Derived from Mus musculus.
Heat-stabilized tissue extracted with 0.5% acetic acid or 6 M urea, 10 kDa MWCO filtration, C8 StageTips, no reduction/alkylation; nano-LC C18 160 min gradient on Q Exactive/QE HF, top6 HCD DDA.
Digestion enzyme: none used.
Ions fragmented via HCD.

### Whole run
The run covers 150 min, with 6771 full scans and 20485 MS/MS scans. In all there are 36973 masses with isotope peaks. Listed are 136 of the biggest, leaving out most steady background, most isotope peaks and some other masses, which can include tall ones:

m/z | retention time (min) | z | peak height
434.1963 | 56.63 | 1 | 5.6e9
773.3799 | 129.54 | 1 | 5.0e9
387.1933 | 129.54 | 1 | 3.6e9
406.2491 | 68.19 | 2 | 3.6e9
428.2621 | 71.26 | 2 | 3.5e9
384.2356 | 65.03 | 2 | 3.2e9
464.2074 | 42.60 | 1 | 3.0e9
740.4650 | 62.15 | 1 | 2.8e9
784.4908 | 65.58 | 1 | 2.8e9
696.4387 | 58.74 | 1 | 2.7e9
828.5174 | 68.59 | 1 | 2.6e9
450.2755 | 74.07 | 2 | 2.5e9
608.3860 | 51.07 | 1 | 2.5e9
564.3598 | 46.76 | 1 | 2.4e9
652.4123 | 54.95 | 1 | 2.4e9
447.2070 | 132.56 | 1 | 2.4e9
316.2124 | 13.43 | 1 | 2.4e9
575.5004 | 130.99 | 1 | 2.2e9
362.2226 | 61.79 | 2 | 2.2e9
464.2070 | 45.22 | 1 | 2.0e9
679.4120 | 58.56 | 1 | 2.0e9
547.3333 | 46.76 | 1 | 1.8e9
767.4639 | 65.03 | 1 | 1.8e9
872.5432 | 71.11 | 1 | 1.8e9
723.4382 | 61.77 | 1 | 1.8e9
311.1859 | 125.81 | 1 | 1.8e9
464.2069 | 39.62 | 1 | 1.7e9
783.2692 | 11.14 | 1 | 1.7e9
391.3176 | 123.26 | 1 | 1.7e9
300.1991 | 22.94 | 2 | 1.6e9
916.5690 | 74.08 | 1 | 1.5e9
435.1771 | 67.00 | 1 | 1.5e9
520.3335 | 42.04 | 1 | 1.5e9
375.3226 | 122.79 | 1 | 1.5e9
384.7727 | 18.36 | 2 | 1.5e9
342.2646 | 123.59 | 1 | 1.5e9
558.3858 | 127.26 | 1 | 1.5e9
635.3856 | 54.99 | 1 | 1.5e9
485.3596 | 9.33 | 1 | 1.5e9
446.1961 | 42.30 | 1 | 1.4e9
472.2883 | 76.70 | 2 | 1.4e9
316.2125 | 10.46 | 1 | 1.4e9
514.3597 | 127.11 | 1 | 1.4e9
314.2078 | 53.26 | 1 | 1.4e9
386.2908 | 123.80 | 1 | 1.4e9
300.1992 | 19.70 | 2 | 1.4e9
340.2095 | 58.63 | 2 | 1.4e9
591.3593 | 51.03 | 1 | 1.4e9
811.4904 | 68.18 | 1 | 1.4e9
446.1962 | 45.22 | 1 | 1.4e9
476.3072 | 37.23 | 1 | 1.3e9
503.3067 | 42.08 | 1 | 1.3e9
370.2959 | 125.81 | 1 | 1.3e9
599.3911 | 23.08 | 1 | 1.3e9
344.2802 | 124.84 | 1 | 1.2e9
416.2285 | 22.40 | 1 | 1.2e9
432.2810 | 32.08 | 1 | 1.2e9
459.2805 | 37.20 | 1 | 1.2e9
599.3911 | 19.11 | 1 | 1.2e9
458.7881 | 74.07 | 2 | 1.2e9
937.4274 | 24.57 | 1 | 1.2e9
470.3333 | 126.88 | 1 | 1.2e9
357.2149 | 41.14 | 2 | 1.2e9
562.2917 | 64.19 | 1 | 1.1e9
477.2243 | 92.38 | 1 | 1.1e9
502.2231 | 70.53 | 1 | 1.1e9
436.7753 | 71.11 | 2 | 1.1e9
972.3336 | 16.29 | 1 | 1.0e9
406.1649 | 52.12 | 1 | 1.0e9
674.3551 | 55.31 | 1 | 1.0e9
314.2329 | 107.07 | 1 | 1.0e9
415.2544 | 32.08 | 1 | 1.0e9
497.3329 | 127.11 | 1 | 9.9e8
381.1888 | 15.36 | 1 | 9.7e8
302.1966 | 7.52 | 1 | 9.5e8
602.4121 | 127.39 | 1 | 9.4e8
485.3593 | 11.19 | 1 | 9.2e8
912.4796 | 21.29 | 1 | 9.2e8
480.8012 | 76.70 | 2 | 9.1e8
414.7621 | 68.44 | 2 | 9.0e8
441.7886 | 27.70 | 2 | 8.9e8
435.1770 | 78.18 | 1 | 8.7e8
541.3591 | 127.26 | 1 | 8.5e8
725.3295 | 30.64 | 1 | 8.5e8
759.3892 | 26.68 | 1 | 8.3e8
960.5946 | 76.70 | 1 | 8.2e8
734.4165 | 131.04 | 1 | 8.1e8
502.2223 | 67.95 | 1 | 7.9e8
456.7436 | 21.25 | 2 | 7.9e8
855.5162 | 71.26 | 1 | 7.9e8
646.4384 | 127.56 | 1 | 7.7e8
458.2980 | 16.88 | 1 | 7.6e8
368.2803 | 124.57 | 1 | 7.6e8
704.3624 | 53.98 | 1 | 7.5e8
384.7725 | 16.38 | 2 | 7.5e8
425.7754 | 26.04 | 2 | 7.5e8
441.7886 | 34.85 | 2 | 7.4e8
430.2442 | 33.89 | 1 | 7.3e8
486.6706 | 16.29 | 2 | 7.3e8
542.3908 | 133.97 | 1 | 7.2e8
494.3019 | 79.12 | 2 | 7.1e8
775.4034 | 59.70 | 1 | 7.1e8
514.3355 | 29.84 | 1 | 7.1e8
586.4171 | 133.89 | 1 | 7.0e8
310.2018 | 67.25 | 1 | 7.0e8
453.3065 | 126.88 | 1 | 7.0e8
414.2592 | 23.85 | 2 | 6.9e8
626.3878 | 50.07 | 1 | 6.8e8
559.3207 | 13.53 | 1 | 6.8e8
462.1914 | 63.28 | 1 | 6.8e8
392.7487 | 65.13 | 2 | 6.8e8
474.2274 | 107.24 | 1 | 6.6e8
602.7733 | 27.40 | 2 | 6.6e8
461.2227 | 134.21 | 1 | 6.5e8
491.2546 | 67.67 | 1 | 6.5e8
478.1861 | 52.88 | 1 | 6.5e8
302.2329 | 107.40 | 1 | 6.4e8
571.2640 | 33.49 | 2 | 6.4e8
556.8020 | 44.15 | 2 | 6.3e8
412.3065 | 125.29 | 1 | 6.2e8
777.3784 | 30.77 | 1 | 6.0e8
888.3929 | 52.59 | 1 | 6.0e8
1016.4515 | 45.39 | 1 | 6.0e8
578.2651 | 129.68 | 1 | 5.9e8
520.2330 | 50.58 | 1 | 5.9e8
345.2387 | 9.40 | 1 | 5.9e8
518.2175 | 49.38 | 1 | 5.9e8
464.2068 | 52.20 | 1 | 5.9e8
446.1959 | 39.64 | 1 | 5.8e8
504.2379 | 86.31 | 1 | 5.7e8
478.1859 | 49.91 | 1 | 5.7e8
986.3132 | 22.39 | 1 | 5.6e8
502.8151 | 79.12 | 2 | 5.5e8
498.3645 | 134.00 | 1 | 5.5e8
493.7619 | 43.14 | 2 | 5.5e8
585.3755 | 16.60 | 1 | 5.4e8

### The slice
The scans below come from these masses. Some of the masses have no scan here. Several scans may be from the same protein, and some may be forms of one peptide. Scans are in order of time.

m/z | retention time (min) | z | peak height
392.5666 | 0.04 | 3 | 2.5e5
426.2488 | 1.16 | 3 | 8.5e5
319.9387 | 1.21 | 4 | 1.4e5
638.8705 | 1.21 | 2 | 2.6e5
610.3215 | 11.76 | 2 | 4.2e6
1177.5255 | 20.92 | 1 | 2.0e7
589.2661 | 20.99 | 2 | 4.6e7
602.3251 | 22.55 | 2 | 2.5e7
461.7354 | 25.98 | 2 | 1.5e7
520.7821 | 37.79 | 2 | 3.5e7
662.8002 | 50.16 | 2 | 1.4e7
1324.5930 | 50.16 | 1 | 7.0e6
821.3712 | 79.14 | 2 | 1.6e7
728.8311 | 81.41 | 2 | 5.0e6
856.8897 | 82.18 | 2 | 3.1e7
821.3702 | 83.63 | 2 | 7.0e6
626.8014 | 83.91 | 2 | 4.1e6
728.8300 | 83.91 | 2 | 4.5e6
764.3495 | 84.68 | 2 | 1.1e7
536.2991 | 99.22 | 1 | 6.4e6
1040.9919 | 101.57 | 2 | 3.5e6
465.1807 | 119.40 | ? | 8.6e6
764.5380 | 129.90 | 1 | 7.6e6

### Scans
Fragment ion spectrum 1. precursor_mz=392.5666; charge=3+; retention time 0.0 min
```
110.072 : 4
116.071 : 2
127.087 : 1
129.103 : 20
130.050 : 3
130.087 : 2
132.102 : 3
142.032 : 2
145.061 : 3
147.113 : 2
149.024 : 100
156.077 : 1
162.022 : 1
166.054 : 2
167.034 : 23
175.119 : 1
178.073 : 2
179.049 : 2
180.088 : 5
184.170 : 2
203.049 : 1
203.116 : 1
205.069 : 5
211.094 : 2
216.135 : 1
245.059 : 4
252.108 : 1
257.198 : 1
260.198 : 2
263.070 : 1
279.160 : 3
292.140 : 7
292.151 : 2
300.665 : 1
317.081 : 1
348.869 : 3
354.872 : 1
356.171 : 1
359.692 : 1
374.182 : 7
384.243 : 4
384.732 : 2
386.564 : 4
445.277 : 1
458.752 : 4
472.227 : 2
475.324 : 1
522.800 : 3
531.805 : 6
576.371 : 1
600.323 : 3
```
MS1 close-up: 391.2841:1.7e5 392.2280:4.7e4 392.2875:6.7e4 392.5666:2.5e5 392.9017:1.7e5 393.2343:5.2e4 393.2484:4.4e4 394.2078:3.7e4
Rank 1: GSRNGKTSKKI
Conf.: good
Source protein: Peptidyl-prolyl cis-trans isomerase A (Ppia, P17742)
Annotation: 132.102 y1, 145.061 b2, 260.198 y2, 292.151 b6-NH3(2+), 300.665 b6(2+), 386.564 precursor-H2O(3+), 458.752 b9(2+), 472.227 b5, 475.324 y4, 522.800 b10(2+), 576.371 y5, 600.323 b6

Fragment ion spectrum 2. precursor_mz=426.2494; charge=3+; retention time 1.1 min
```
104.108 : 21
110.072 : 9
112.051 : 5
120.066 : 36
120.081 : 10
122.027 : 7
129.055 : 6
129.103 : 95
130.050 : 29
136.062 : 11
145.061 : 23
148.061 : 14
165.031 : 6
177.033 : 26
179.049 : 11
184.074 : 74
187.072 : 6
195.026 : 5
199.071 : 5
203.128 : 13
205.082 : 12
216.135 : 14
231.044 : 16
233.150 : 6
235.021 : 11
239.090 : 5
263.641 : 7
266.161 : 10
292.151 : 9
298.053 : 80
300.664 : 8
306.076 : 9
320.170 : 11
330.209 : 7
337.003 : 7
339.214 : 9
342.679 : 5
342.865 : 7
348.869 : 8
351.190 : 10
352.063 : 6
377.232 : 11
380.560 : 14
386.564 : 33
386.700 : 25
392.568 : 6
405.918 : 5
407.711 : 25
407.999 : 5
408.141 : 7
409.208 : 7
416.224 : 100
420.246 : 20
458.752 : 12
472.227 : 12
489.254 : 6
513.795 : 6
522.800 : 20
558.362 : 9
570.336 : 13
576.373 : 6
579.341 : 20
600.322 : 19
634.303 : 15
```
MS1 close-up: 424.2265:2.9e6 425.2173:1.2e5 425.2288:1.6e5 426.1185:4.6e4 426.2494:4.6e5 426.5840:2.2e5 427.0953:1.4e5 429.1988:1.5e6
Compared with scan 1, the neutral mass is about 101.05 Da heavier. Recurring here: scan 1's b2, b5, b6, b6(2+), b9(2+) and b10(2+). Moved by the same mass: scan 1's y1 to 233.150 (y2 here), y4 to 576.373 (y5 here).
Rank 1: GSRNGKTSKKIT
Conf.: firm
Source protein: Peptidyl-prolyl cis-trans isomerase A (Ppia, P17742)
Annotation: 120.066 y1, 145.061 b2, 233.150 y2, 292.151 b6-NH3(2+), 300.664 b6(2+), 330.209 y6-H2O(2+), 339.214 y6(2+), 342.679 b7-NH3(2+), 351.190 b7(2+), 420.246 precursor-H2O(3+), 458.752 b9(2+), 472.227 b5, 513.795 b10-H2O(2+), 522.800 b10(2+), 558.362 y5-H2O, 570.336 b11-H2O(2+), 576.373 y5, 579.341 b11(2+), 600.322 b6

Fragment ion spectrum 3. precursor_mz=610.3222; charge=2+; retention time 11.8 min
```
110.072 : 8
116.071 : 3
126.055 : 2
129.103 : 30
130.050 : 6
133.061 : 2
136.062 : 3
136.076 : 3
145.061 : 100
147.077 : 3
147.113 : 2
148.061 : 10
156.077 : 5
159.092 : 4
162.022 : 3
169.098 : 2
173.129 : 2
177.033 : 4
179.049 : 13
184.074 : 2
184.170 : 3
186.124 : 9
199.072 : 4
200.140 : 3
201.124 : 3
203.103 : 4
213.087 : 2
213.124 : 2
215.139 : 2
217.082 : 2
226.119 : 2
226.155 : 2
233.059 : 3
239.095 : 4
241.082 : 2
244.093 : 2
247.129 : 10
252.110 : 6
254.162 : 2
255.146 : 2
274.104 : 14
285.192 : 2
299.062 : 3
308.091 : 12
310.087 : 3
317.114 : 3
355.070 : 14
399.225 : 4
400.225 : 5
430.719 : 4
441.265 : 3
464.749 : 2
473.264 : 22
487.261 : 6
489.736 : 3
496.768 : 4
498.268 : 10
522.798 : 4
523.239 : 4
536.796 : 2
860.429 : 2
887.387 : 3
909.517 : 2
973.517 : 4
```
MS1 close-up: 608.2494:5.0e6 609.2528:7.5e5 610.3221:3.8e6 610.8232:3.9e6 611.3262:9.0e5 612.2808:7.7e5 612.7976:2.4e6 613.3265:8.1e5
Rank 1: GKVKEGM[Oxidation]NIVE
Conf.: good
Source protein: Peptidyl-prolyl cis-trans isomerase A (Ppia, P17742)
Annotation: 130.050 y1-H2O, 148.061 y1, 169.098 b2-NH3, 186.124 b2, 247.129 y2, 285.192 b3, 430.719 b8(2+), 487.261 b9(2+), 536.796 b10(2+), 860.429 b8, 909.517 b9-CH4SO, 973.517 b9

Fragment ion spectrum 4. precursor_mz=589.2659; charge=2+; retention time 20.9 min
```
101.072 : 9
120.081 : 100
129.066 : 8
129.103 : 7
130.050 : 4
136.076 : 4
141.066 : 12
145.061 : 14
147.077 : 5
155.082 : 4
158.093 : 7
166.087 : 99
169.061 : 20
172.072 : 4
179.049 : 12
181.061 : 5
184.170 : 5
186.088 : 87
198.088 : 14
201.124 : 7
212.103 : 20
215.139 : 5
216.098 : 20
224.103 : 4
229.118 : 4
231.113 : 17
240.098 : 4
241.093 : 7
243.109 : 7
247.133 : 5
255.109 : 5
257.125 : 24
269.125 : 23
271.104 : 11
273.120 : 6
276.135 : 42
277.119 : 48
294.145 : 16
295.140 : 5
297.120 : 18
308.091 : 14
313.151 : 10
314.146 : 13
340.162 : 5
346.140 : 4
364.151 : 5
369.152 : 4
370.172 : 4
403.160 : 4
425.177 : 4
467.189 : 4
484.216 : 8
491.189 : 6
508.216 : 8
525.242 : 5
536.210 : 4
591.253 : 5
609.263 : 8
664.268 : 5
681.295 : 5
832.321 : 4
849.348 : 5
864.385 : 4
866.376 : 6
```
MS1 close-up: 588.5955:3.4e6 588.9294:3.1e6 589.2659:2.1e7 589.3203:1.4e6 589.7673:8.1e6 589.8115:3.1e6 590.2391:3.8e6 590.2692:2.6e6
Rank 1: ANAGPNTNGSQF
Conf.: firm
Source protein: Peptidyl-prolyl cis-trans isomerase A (Ppia, P17742) (or a close relative)
Annotation: 101.072 imm. Q, 120.081 imm. F, 129.066 internal AG, 145.061 internal GS, 155.082 internal GP, 158.093 a2, 166.087 y1, 169.061 b2-NH3, 172.072 internal NG, 186.088 b2, 198.088 internal NT-H2O, 212.103 internal PN, 216.098 internal NT, 240.098 b3-NH3, 243.109 internal NAG, 255.109 internal TNG-H2O, 257.125 b3, 269.125 internal GPN, 273.120 internal TNG, 276.135 y2-H2O, 277.119 y2-NH3, 294.145 y2, 295.140 internal PNT-H2O, 297.120 b4-NH3, 313.151 internal PNT, 314.146 b4, 340.162 internal NAGP, 364.151 y3-NH3, 370.172 internal GPNT, 484.216 internal PNTNG, 508.216 b6-NH3, 525.242 b6, 609.263 b7-NH3, 864.385 y8, 866.376 b10-H2O

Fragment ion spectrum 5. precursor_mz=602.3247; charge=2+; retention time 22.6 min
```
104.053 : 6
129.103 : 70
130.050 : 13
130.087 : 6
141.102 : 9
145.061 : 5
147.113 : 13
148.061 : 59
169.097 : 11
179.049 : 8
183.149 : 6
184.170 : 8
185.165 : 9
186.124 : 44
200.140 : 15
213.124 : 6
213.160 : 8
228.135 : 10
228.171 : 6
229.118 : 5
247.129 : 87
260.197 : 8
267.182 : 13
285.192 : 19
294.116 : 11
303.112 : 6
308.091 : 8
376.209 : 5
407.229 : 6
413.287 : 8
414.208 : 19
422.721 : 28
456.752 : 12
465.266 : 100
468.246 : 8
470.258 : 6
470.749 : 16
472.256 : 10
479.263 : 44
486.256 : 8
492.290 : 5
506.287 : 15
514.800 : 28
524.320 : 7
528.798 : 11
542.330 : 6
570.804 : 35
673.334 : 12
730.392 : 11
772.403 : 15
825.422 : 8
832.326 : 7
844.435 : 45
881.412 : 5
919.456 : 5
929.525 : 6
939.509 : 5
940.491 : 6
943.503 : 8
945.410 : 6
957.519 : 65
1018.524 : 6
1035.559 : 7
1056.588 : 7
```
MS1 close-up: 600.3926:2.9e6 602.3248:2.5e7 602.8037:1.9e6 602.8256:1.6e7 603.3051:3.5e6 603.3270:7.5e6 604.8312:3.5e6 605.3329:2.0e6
Against scan 3, this peptide measures about 15.99 Da lighter. Recurring here: that scan's b2, b3, y1 and y2. Moved by the same mass, divided by the ion's charge: scan 3's b8 to 844.435, b8(2+) to 422.721, b9 to 957.519, b9(2+) to 479.263, b10(2+) to 528.798.
Rank 1: GKVKEGMNIVE
Conf.: firm
Source protein: Peptidyl-prolyl cis-trans isomerase A (Ppia, P17742)
Annotation: 104.053 imm. M, 130.050 y1-H2O, 148.061 y1, 169.097 b2-NH3, 185.165 internal IV-CO, 186.124 b2, 200.140 internal NI-CO, 213.160 internal IV, 228.135 internal NI, 228.171 internal KV, 229.118 y2-H2O, 247.129 y2, 267.182 b3-H2O, 285.192 b3, 303.112 internal GMN, 413.287 b4, 414.208 b8-NH3(2+), 422.721 b8(2+), 470.258 b9-H2O(2+), 470.749 b9-NH3(2+), 479.263 b9(2+), 524.320 b5-H2O, 528.798 b10(2+), 542.330 b5, 730.392 b7, 844.435 b8, 919.456 y8, 929.525 a9, 939.509 b9-H2O, 940.491 b9-NH3, 957.519 b9, 1018.524 y9, 1056.588 b10

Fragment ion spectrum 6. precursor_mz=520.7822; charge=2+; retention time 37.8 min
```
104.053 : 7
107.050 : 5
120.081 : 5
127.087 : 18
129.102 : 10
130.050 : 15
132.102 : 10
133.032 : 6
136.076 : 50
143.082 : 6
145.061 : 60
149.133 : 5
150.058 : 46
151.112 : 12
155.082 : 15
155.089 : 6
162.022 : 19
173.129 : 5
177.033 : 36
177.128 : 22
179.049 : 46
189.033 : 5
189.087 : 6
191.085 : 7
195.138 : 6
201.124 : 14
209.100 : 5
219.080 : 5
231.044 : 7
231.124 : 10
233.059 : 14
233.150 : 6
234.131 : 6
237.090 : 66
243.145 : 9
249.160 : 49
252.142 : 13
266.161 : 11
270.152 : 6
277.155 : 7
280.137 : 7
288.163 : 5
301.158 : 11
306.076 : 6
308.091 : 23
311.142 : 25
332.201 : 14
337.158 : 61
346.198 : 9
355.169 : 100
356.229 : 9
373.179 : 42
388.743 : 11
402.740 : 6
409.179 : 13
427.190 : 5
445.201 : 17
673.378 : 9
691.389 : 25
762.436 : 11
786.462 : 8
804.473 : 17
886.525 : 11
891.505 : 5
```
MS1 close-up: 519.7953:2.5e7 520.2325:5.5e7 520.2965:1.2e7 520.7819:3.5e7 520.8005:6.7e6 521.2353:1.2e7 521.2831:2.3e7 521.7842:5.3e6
Rank 1: KHTGPGLLSM
Conf.: tentative
Alternatives: KHTGPGILSM (tentative)
Source protein: Peptidyl-prolyl cis-trans isomerase A (Ppia, P17742) (or a close relative)
Annotation (best match): 104.053 imm. M, 150.058 y1, 219.080 y2-H2O, 237.090 y2, 252.142 b5-H2O(2+), 266.161 b2, 346.198 b7(2+), 402.740 b8(2+), 673.378 b7-H2O, 691.389 b7, 786.462 b8-H2O, 804.473 b8, 891.505 b9

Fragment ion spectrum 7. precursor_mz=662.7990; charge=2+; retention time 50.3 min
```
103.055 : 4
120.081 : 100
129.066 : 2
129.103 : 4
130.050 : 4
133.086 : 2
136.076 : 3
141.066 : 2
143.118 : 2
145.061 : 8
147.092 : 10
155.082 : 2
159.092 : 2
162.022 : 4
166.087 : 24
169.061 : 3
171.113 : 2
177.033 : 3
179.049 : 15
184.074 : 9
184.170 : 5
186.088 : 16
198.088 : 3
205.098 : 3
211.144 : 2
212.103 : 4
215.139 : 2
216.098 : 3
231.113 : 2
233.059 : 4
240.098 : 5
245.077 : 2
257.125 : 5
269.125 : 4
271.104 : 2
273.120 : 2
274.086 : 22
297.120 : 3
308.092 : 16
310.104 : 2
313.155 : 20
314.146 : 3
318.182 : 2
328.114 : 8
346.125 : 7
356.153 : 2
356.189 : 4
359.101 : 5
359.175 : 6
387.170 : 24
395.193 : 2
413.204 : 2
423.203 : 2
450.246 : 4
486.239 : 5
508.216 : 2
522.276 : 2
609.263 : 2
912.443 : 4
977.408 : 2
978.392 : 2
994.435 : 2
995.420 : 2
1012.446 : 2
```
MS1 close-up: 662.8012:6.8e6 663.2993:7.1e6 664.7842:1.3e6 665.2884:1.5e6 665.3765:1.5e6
Against scan 4, the neutral mass is about 147.07 Da heavier. Recurring here: that scan's b2, b3, b4 and y1.
Rank 1: ANAGPNTNGSQFF
Conf.: good
Source protein: Peptidyl-prolyl cis-trans isomerase A (Ppia, P17742) (or a close relative)
Annotation: 120.081 imm. F, 129.066 internal AG, 145.061 internal GS, 155.082 internal GP, 166.087 y1, 169.061 b2-NH3, 186.088 b2, 198.088 internal NT-H2O, 212.103 internal PN, 216.098 internal NT, 240.098 b3-NH3, 257.125 b3, 269.125 internal GPN, 273.120 internal TNG, 297.120 b4-NH3, 313.155 y2, 314.146 b4, 423.203 y3-H2O, 508.216 b6-NH3, 609.263 b7-NH3, 994.435 b11-H2O, 995.420 b11-NH3, 1012.446 b11

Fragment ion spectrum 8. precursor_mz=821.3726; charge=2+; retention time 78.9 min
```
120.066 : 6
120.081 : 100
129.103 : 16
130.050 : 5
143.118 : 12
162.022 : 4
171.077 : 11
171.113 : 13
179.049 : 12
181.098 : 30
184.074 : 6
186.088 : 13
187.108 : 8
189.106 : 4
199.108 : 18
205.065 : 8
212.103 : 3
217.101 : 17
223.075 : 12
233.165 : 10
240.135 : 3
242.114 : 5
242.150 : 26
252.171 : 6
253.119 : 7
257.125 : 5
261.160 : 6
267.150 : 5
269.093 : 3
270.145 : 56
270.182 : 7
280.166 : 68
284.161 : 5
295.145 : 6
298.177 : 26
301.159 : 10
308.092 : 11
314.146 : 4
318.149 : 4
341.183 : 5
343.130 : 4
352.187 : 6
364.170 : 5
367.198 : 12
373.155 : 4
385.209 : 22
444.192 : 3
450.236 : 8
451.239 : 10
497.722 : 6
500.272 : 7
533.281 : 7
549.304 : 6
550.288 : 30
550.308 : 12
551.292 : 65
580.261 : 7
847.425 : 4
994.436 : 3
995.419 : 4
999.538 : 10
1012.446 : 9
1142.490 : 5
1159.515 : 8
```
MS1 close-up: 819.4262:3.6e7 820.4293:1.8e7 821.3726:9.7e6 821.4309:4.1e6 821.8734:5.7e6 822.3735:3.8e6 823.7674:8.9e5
Relative to scan 7, the neutral mass is about 317.15 Da heavier. Recurring here: scan 7's b2, b3, b4 and b11.
Rank 1: ANAGPNTNGSQFFICT
Conf.: good
Source protein: Peptidyl-prolyl cis-trans isomerase A (Ppia, P17742) (or a close relative)
Annotation: 120.066 y1, 120.081 imm. F, 186.088 b2, 205.065 y2-H2O, 223.075 y2, 257.125 b3, 314.146 b4, 318.149 y3-H2O, 364.170 internal FIC, 994.436 b11-H2O, 995.419 b11-NH3, 1012.446 b11, 1142.490 b12-NH3, 1159.515 b12

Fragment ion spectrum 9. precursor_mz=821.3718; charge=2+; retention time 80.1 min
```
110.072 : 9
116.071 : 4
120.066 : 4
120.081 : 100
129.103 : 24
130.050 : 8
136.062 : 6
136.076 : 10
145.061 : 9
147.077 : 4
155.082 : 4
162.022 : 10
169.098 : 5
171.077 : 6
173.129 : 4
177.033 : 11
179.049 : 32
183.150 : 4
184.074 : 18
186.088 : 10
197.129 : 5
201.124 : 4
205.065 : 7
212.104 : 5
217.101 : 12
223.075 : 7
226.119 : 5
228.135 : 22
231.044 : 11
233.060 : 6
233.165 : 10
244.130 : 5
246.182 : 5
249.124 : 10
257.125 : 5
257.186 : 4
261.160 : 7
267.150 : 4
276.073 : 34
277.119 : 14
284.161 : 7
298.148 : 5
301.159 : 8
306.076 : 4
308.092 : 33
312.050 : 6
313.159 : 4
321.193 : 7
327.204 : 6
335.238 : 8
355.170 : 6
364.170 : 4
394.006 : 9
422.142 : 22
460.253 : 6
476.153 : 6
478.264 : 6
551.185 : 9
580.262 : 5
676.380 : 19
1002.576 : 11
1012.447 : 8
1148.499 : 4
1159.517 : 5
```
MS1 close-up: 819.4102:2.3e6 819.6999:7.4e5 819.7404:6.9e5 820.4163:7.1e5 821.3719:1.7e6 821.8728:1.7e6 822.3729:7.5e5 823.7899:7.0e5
Same precursor as scan 8. Recurring here: that scan's b2, b3, b11, b12, y1 and y2.
Rank 1: ANAGPNTNGSQFFICT
Conf.: good
Source protein: Peptidyl-prolyl cis-trans isomerase A (Ppia, P17742) (or a close relative)
Annotation: 120.066 y1, 120.081 imm. F, 186.088 b2, 205.065 y2-H2O, 223.075 y2, 226.119 internal AGP, 257.125 b3, 364.170 internal FIC, 1012.447 b11, 1159.517 b12

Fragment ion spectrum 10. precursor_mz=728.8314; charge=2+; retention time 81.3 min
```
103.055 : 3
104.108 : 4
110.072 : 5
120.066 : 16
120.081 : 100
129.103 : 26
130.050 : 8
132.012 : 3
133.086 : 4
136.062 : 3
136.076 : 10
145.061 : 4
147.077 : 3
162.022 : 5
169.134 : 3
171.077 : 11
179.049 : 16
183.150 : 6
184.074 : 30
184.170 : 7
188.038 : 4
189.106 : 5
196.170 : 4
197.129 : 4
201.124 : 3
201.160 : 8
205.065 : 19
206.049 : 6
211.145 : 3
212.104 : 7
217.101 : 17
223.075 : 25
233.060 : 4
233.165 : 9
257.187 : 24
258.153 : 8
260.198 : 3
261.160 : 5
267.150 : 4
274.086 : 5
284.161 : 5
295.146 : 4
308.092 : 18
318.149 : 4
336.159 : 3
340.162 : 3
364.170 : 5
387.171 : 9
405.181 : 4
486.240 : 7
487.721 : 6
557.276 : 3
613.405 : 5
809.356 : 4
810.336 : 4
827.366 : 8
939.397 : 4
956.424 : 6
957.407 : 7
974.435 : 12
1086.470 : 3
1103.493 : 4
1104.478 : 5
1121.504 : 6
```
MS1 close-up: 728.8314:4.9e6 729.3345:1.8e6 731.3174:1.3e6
Against scan 9, the neutral mass is about 185.08 Da lighter. Recurring here: scan 9's y1 and y2. Shifted by that mass: scan 9's b11 to 827.366 (b9 here), b12 to 974.435 (b10 here).
Rank 1: AGPNTNGSQFFICT
Conf.: good
Source protein: Peptidyl-prolyl cis-trans isomerase A (Ppia, P17742) (or a close relative)
Annotation: 120.066 y1, 120.081 imm. F, 205.065 y2-H2O, 223.075 y2, 318.149 y3-H2O, 336.159 y3, 340.162 b4, 364.170 internal FIC, 809.356 b9-H2O, 810.336 b9-NH3, 827.366 b9, 956.424 b10-H2O, 957.407 b10-NH3, 974.435 b10, 1103.493 b11-H2O, 1104.478 b11-NH3, 1121.504 b11

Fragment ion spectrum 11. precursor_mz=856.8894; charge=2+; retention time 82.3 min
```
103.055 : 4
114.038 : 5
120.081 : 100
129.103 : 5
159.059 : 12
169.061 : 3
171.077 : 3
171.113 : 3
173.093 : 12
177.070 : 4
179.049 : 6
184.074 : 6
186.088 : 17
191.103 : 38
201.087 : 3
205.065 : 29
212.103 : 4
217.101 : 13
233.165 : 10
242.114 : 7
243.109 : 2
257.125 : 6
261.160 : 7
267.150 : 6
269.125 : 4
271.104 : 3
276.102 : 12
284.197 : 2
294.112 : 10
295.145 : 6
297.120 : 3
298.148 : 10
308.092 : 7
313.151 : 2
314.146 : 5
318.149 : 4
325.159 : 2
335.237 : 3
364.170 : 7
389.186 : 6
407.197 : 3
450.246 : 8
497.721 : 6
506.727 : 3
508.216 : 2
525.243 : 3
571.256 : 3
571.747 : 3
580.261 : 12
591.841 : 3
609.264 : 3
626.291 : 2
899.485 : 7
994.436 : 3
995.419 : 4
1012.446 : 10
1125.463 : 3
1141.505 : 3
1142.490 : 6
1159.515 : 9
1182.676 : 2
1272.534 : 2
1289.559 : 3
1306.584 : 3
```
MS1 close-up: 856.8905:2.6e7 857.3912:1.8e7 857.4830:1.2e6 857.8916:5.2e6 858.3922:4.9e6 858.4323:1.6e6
Against scan 8, this peptide measures about 71.03 Da heavier. Shared peaks include scan 8's b2, b3, b4, b11 and b12. Shifted by that mass: that scan's y1 to 191.103 (y2 here), y2 to 294.112 (y3 here).
Rank 1: ANAGPNTNGSQFFICTA
Conf.: firm
Source protein: Peptidyl-prolyl cis-trans isomerase A (Ppia, P17742)
Annotation: 120.081 imm. F, 169.061 b2-NH3, 173.093 y2-H2O, 177.070 internal CT-CO, 186.088 b2, 191.103 y2, 205.065 internal CT, 212.103 internal PN, 217.101 internal IC, 233.165 internal FI-CO, 243.109 internal NAG, 257.125 b3, 261.160 internal FI, 267.150 internal FF-CO, 269.125 internal GPN, 276.102 y3-H2O, 294.112 y3, 295.145 internal FF, 297.120 b4-NH3, 313.151 internal PNT, 314.146 b4, 318.149 internal ICT, 364.170 internal FIC, 389.186 y4-H2O, 407.197 y4, 508.216 b6-NH3, 525.243 b6, 609.264 b7-NH3, 626.291 b7, 994.436 b11-H2O, 995.419 b11-NH3, 1012.446 b11, 1141.505 b12-H2O, 1142.490 b12-NH3, 1159.515 b12, 1289.559 b13-NH3, 1306.584 b13

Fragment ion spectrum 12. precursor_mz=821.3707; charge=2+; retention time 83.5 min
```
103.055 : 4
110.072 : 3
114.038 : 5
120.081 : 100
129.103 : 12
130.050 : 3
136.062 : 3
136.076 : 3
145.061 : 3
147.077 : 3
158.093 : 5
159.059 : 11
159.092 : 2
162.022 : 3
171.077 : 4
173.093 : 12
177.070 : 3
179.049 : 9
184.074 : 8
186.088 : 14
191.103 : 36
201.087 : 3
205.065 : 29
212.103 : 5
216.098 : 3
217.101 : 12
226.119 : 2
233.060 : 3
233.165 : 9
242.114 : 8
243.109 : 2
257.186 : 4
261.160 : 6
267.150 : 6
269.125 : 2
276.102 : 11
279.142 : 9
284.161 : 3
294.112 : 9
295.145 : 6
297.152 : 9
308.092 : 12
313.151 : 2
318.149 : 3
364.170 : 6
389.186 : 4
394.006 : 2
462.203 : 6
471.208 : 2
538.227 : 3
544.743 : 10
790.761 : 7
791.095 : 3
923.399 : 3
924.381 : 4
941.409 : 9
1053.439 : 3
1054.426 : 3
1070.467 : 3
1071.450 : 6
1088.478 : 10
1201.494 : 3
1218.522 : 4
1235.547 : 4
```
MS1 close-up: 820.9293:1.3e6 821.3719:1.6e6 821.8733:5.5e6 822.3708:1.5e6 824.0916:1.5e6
Compared with scan 11, the neutral mass is about 71.04 Da lighter. Shared peaks include that scan's y2 and y3. Moved by the same mass: scan 11's b3 to 186.088 (b2 here), b4 to 243.109 (b3 here), b11 to 941.409 (b10 here), b12 to 1088.478 (b11 here), b13 to 1235.547 (b12 here).
Rank 1: NAGPNTNGSQFFICTA
Conf.: good
Source protein: Peptidyl-prolyl cis-trans isomerase A (Ppia, P17742)
Annotation: 120.081 imm. F, 145.061 internal GS, 158.093 a2, 173.093 y2-H2O, 177.070 internal CT-CO, 186.088 b2, 191.103 y2, 205.065 internal CT, 212.103 internal PN, 216.098 internal NT, 217.101 internal IC, 226.119 internal AGP, 233.165 internal FI-CO, 243.109 b3, 261.160 internal FI, 267.150 internal FF-CO, 269.125 internal GPN, 276.102 y3-H2O, 294.112 y3, 295.145 internal FF, 313.151 internal PNT, 318.149 internal ICT, 364.170 internal FIC, 389.186 y4-H2O, 538.227 b6-NH3, 923.399 b10-H2O, 924.381 b10-NH3, 941.409 b10, 1070.467 b11-H2O, 1071.450 b11-NH3, 1088.478 b11, 1218.522 b12-NH3, 1235.547 b12

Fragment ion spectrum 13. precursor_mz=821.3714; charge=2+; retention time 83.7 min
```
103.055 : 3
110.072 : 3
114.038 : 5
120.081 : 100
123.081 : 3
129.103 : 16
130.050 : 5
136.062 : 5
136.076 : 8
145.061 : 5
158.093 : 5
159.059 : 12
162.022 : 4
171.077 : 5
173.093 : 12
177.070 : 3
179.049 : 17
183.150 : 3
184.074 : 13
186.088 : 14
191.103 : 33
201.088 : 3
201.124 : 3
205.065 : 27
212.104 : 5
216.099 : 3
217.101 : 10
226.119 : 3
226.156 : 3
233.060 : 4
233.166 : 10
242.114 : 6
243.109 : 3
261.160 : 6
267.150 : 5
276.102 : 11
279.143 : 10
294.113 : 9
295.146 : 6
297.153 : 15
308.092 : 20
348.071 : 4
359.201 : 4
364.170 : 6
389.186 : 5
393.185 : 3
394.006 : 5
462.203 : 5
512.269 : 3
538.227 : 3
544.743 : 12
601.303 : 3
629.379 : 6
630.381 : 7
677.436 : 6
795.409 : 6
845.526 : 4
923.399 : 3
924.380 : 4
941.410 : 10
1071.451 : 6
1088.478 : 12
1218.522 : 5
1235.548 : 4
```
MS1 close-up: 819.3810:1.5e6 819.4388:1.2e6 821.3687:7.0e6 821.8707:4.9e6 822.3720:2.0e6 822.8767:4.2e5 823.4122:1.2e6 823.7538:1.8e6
The same precursor as scan 12 and at about the same time. The peaks in common include that scan's b2, b3, b10, b11, b12, y2 and y3.
Rank 1: NAGPNTNGSQFFICTA
Conf.: good
Source protein: Peptidyl-prolyl cis-trans isomerase A (Ppia, P17742)
Annotation: 120.081 imm. F, 145.061 internal GS, 158.093 a2, 173.093 y2-H2O, 177.070 internal CT-CO, 186.088 b2, 191.103 y2, 205.065 internal CT, 212.104 internal PN, 216.099 internal NT, 217.101 internal IC, 226.119 internal AGP, 233.166 internal FI-CO, 243.109 b3, 261.160 internal FI, 267.150 internal FF-CO, 276.102 y3-H2O, 294.113 y3, 295.146 internal FF, 364.170 internal FIC, 389.186 y4-H2O, 538.227 b6-NH3, 923.399 b10-H2O, 924.380 b10-NH3, 941.410 b10, 1071.451 b11-NH3, 1088.478 b11, 1218.522 b12-NH3, 1235.548 b12

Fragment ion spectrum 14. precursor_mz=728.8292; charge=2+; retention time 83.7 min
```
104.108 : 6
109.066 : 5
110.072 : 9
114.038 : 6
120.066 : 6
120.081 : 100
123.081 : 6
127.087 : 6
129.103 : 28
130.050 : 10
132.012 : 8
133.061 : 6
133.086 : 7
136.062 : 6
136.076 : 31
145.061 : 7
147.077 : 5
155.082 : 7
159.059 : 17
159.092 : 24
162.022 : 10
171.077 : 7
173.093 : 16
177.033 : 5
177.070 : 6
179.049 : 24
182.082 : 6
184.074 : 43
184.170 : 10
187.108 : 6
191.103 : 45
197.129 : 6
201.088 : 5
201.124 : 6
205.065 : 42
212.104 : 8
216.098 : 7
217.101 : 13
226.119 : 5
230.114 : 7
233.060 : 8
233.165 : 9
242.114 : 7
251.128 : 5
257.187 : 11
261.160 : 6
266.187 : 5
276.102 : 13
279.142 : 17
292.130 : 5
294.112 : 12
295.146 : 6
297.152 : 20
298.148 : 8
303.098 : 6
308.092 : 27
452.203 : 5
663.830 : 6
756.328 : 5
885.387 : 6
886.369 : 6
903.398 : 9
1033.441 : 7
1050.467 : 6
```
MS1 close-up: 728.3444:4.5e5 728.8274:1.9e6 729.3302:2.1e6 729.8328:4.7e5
Relative to scan 12, this peptide measures about 185.08 Da lighter. Recurring here: scan 12's y2 and y3. Moved by the same mass: that scan's b10 to 756.328 (b8 here), b11 to 903.398 (b9 here), b12 to 1050.467 (b10 here).
Rank 1: GPNTNGSQFFICTA
Conf.: good
Source protein: Peptidyl-prolyl cis-trans isomerase A (Ppia, P17742)
Annotation: 120.081 imm. F, 127.087 a2, 155.082 b2, 173.093 y2-H2O, 191.103 y2, 276.102 y3-H2O, 294.112 y3, 756.328 b8, 885.387 b9-H2O, 886.369 b9-NH3, 903.398 b9, 1033.441 b10-NH3, 1050.467 b10

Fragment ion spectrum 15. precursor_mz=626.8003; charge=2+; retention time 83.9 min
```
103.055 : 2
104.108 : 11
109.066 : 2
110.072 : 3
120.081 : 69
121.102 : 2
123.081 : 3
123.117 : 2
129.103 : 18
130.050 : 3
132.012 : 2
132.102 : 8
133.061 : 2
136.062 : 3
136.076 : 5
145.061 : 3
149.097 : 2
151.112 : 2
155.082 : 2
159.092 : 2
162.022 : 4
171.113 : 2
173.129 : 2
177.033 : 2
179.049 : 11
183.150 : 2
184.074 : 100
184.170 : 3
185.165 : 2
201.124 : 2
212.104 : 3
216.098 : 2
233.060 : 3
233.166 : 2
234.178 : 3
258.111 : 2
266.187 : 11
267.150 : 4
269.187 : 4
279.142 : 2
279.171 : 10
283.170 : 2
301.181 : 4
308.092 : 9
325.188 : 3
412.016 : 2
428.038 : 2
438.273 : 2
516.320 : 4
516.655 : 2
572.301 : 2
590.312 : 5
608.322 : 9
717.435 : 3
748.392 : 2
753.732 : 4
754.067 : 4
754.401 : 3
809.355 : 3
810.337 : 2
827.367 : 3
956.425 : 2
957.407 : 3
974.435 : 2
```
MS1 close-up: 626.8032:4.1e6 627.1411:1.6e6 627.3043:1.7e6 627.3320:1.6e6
Against scan 10, this peptide measures about 204.06 Da lighter. Shared peaks include that scan's b9 and b10. Shifted by that mass: that scan's y3 to 132.102 (y1 here).
Rank 1: AGPNTNGSQFFI
Conf.: fair
Source protein: Peptidyl-prolyl cis-trans isomerase A (Ppia, P17742) (or a close relative), if the peptide is right
Annotation: 120.081 imm. F, 132.102 y1, 279.171 y2, 809.355 b9-H2O, 810.337 b9-NH3, 827.367 b9, 956.425 b10-H2O, 957.407 b10-NH3, 974.435 b10

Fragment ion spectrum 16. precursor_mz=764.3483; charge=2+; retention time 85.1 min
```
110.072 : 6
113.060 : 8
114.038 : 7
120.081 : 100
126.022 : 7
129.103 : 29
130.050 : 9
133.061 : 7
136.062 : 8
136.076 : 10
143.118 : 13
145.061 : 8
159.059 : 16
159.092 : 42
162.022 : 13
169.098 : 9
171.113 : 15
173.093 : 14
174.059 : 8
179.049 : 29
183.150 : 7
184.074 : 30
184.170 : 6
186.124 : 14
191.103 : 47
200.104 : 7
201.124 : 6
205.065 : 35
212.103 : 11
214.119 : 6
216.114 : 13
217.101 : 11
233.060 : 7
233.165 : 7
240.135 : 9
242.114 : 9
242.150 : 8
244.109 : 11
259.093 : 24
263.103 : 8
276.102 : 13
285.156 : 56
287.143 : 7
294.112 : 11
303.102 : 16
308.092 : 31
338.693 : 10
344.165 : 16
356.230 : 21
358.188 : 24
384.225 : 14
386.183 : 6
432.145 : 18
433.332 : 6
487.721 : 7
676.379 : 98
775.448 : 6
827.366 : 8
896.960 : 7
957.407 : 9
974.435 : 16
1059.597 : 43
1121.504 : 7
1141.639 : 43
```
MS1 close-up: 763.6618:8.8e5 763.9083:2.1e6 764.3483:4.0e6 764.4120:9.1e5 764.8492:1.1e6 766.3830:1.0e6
Against scan 10, the neutral mass is about 71.03 Da heavier. Shared peaks include scan 10's b9, b10 and b11. Moved by the same mass: that scan's y1 to 191.103 (y2 here), y2 to 294.112 (y3 here).
Rank 1: AGPNTNGSQFFICTA
Conf.: good
Source protein: Peptidyl-prolyl cis-trans isomerase A (Ppia, P17742)
Annotation: 120.081 imm. F, 173.093 y2-H2O, 191.103 y2, 276.102 y3-H2O, 294.112 y3, 827.366 b9, 957.407 b10-NH3, 974.435 b10, 1121.504 b11

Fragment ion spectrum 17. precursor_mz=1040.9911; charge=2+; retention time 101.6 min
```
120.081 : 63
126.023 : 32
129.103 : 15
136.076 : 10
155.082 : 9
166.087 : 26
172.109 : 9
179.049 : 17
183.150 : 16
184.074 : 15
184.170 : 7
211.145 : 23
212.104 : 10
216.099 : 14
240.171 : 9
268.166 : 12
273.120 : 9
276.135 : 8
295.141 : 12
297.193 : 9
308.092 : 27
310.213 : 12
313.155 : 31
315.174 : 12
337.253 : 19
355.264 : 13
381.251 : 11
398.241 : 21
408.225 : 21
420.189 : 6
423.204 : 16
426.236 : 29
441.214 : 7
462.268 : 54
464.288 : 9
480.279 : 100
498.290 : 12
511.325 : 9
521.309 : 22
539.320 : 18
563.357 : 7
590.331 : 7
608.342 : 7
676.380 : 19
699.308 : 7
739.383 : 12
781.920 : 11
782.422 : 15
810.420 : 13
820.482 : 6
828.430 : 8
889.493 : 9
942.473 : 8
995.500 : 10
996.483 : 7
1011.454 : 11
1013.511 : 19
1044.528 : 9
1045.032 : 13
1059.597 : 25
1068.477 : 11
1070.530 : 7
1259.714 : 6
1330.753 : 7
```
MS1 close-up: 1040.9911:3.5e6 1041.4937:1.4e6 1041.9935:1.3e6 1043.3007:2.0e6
Against scan 7, the neutral mass is about 756.38 Da heavier. The peaks in common include scan 7's y1. Moved by the same mass: scan 7's b2 to 942.473 (b10 here), b3 to 1013.511 (b11 here), b4 to 1070.530 (b12 here).
Rank 1: TGPGILSMANAGPNTNGSQFF
Conf.: firm
Source protein: Peptidyl-prolyl cis-trans isomerase A (Ppia, P17742)
Annotation: 120.081 imm. F, 166.087 y1, 212.104 internal GPG, 268.166 internal PGI, 273.120 internal TNG, 295.141 b4-H2O, 313.155 b4, 381.251 internal PGIL, 398.241 a5, 408.225 b5-H2O, 420.189 internal GSQF, 423.204 y3-H2O, 426.236 b5, 441.214 y3, 511.325 a6, 521.309 b6-H2O, 539.320 b6, 608.342 b7-H2O, 699.308 y6, 739.383 b8-H2O, 810.420 b9-H2O, 828.430 b9, 942.473 b10, 995.500 b11-H2O, 996.483 b11-NH3, 1011.454 y9, 1013.511 b11, 1068.477 y10, 1070.530 b12

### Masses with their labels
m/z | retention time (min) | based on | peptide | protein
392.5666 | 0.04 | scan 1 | GSRNGKTSKKI | Ppia
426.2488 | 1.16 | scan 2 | GSRNGKTSKKIT | Ppia
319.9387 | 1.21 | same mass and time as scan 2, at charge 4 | GSRNGKTSKKIT | Ppia
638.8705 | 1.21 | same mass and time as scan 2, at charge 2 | GSRNGKTSKKIT | Ppia
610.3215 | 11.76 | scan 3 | GKVKEGM[Oxidation]NIVE | Ppia
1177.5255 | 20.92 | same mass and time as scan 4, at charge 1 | ANAGPNTNGSQF | Ppia (or a close relative)
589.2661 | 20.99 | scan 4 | ANAGPNTNGSQF | Ppia (or a close relative)
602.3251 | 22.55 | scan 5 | GKVKEGMNIVE | Ppia
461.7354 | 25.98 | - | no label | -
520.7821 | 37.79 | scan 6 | KHTGPGLLSM (I or L uncertain) | Ppia (or a close relative)
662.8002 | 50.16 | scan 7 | ANAGPNTNGSQFF | Ppia (or a close relative)
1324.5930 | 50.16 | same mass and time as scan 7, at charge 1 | ANAGPNTNGSQFF | Ppia (or a close relative)
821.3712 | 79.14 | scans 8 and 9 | ANAGPNTNGSQFFICT | Ppia (or a close relative)
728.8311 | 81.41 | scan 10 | AGPNTNGSQFFICT | Ppia (or a close relative)
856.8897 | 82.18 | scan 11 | ANAGPNTNGSQFFICTA | Ppia
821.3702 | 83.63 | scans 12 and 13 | NAGPNTNGSQFFICTA | Ppia
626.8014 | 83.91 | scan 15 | AGPNTNGSQFFI (uncertain) | Ppia (or a close relative), if the peptide is right
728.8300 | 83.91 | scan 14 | GPNTNGSQFFICTA | Ppia
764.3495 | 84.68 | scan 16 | AGPNTNGSQFFICTA | Ppia
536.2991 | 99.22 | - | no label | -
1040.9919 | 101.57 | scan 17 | TGPGILSMANAGPNTNGSQFF | Ppia
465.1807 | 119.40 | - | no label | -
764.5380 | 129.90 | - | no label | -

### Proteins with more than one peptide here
- Scans 1, 2, 3, 4, 5, 6, 7, 8, 9, 10, 11, 12, 13, 14, 16 and 17: 13 peptides of Peptidyl-prolyl cis-trans isomerase A (Ppia, P17742). These scans cover residues 91-117, 130-140 and 146-157 of its 164 residues. 5 of the peptides could also come from a close relative. Scan 15 may belong here too.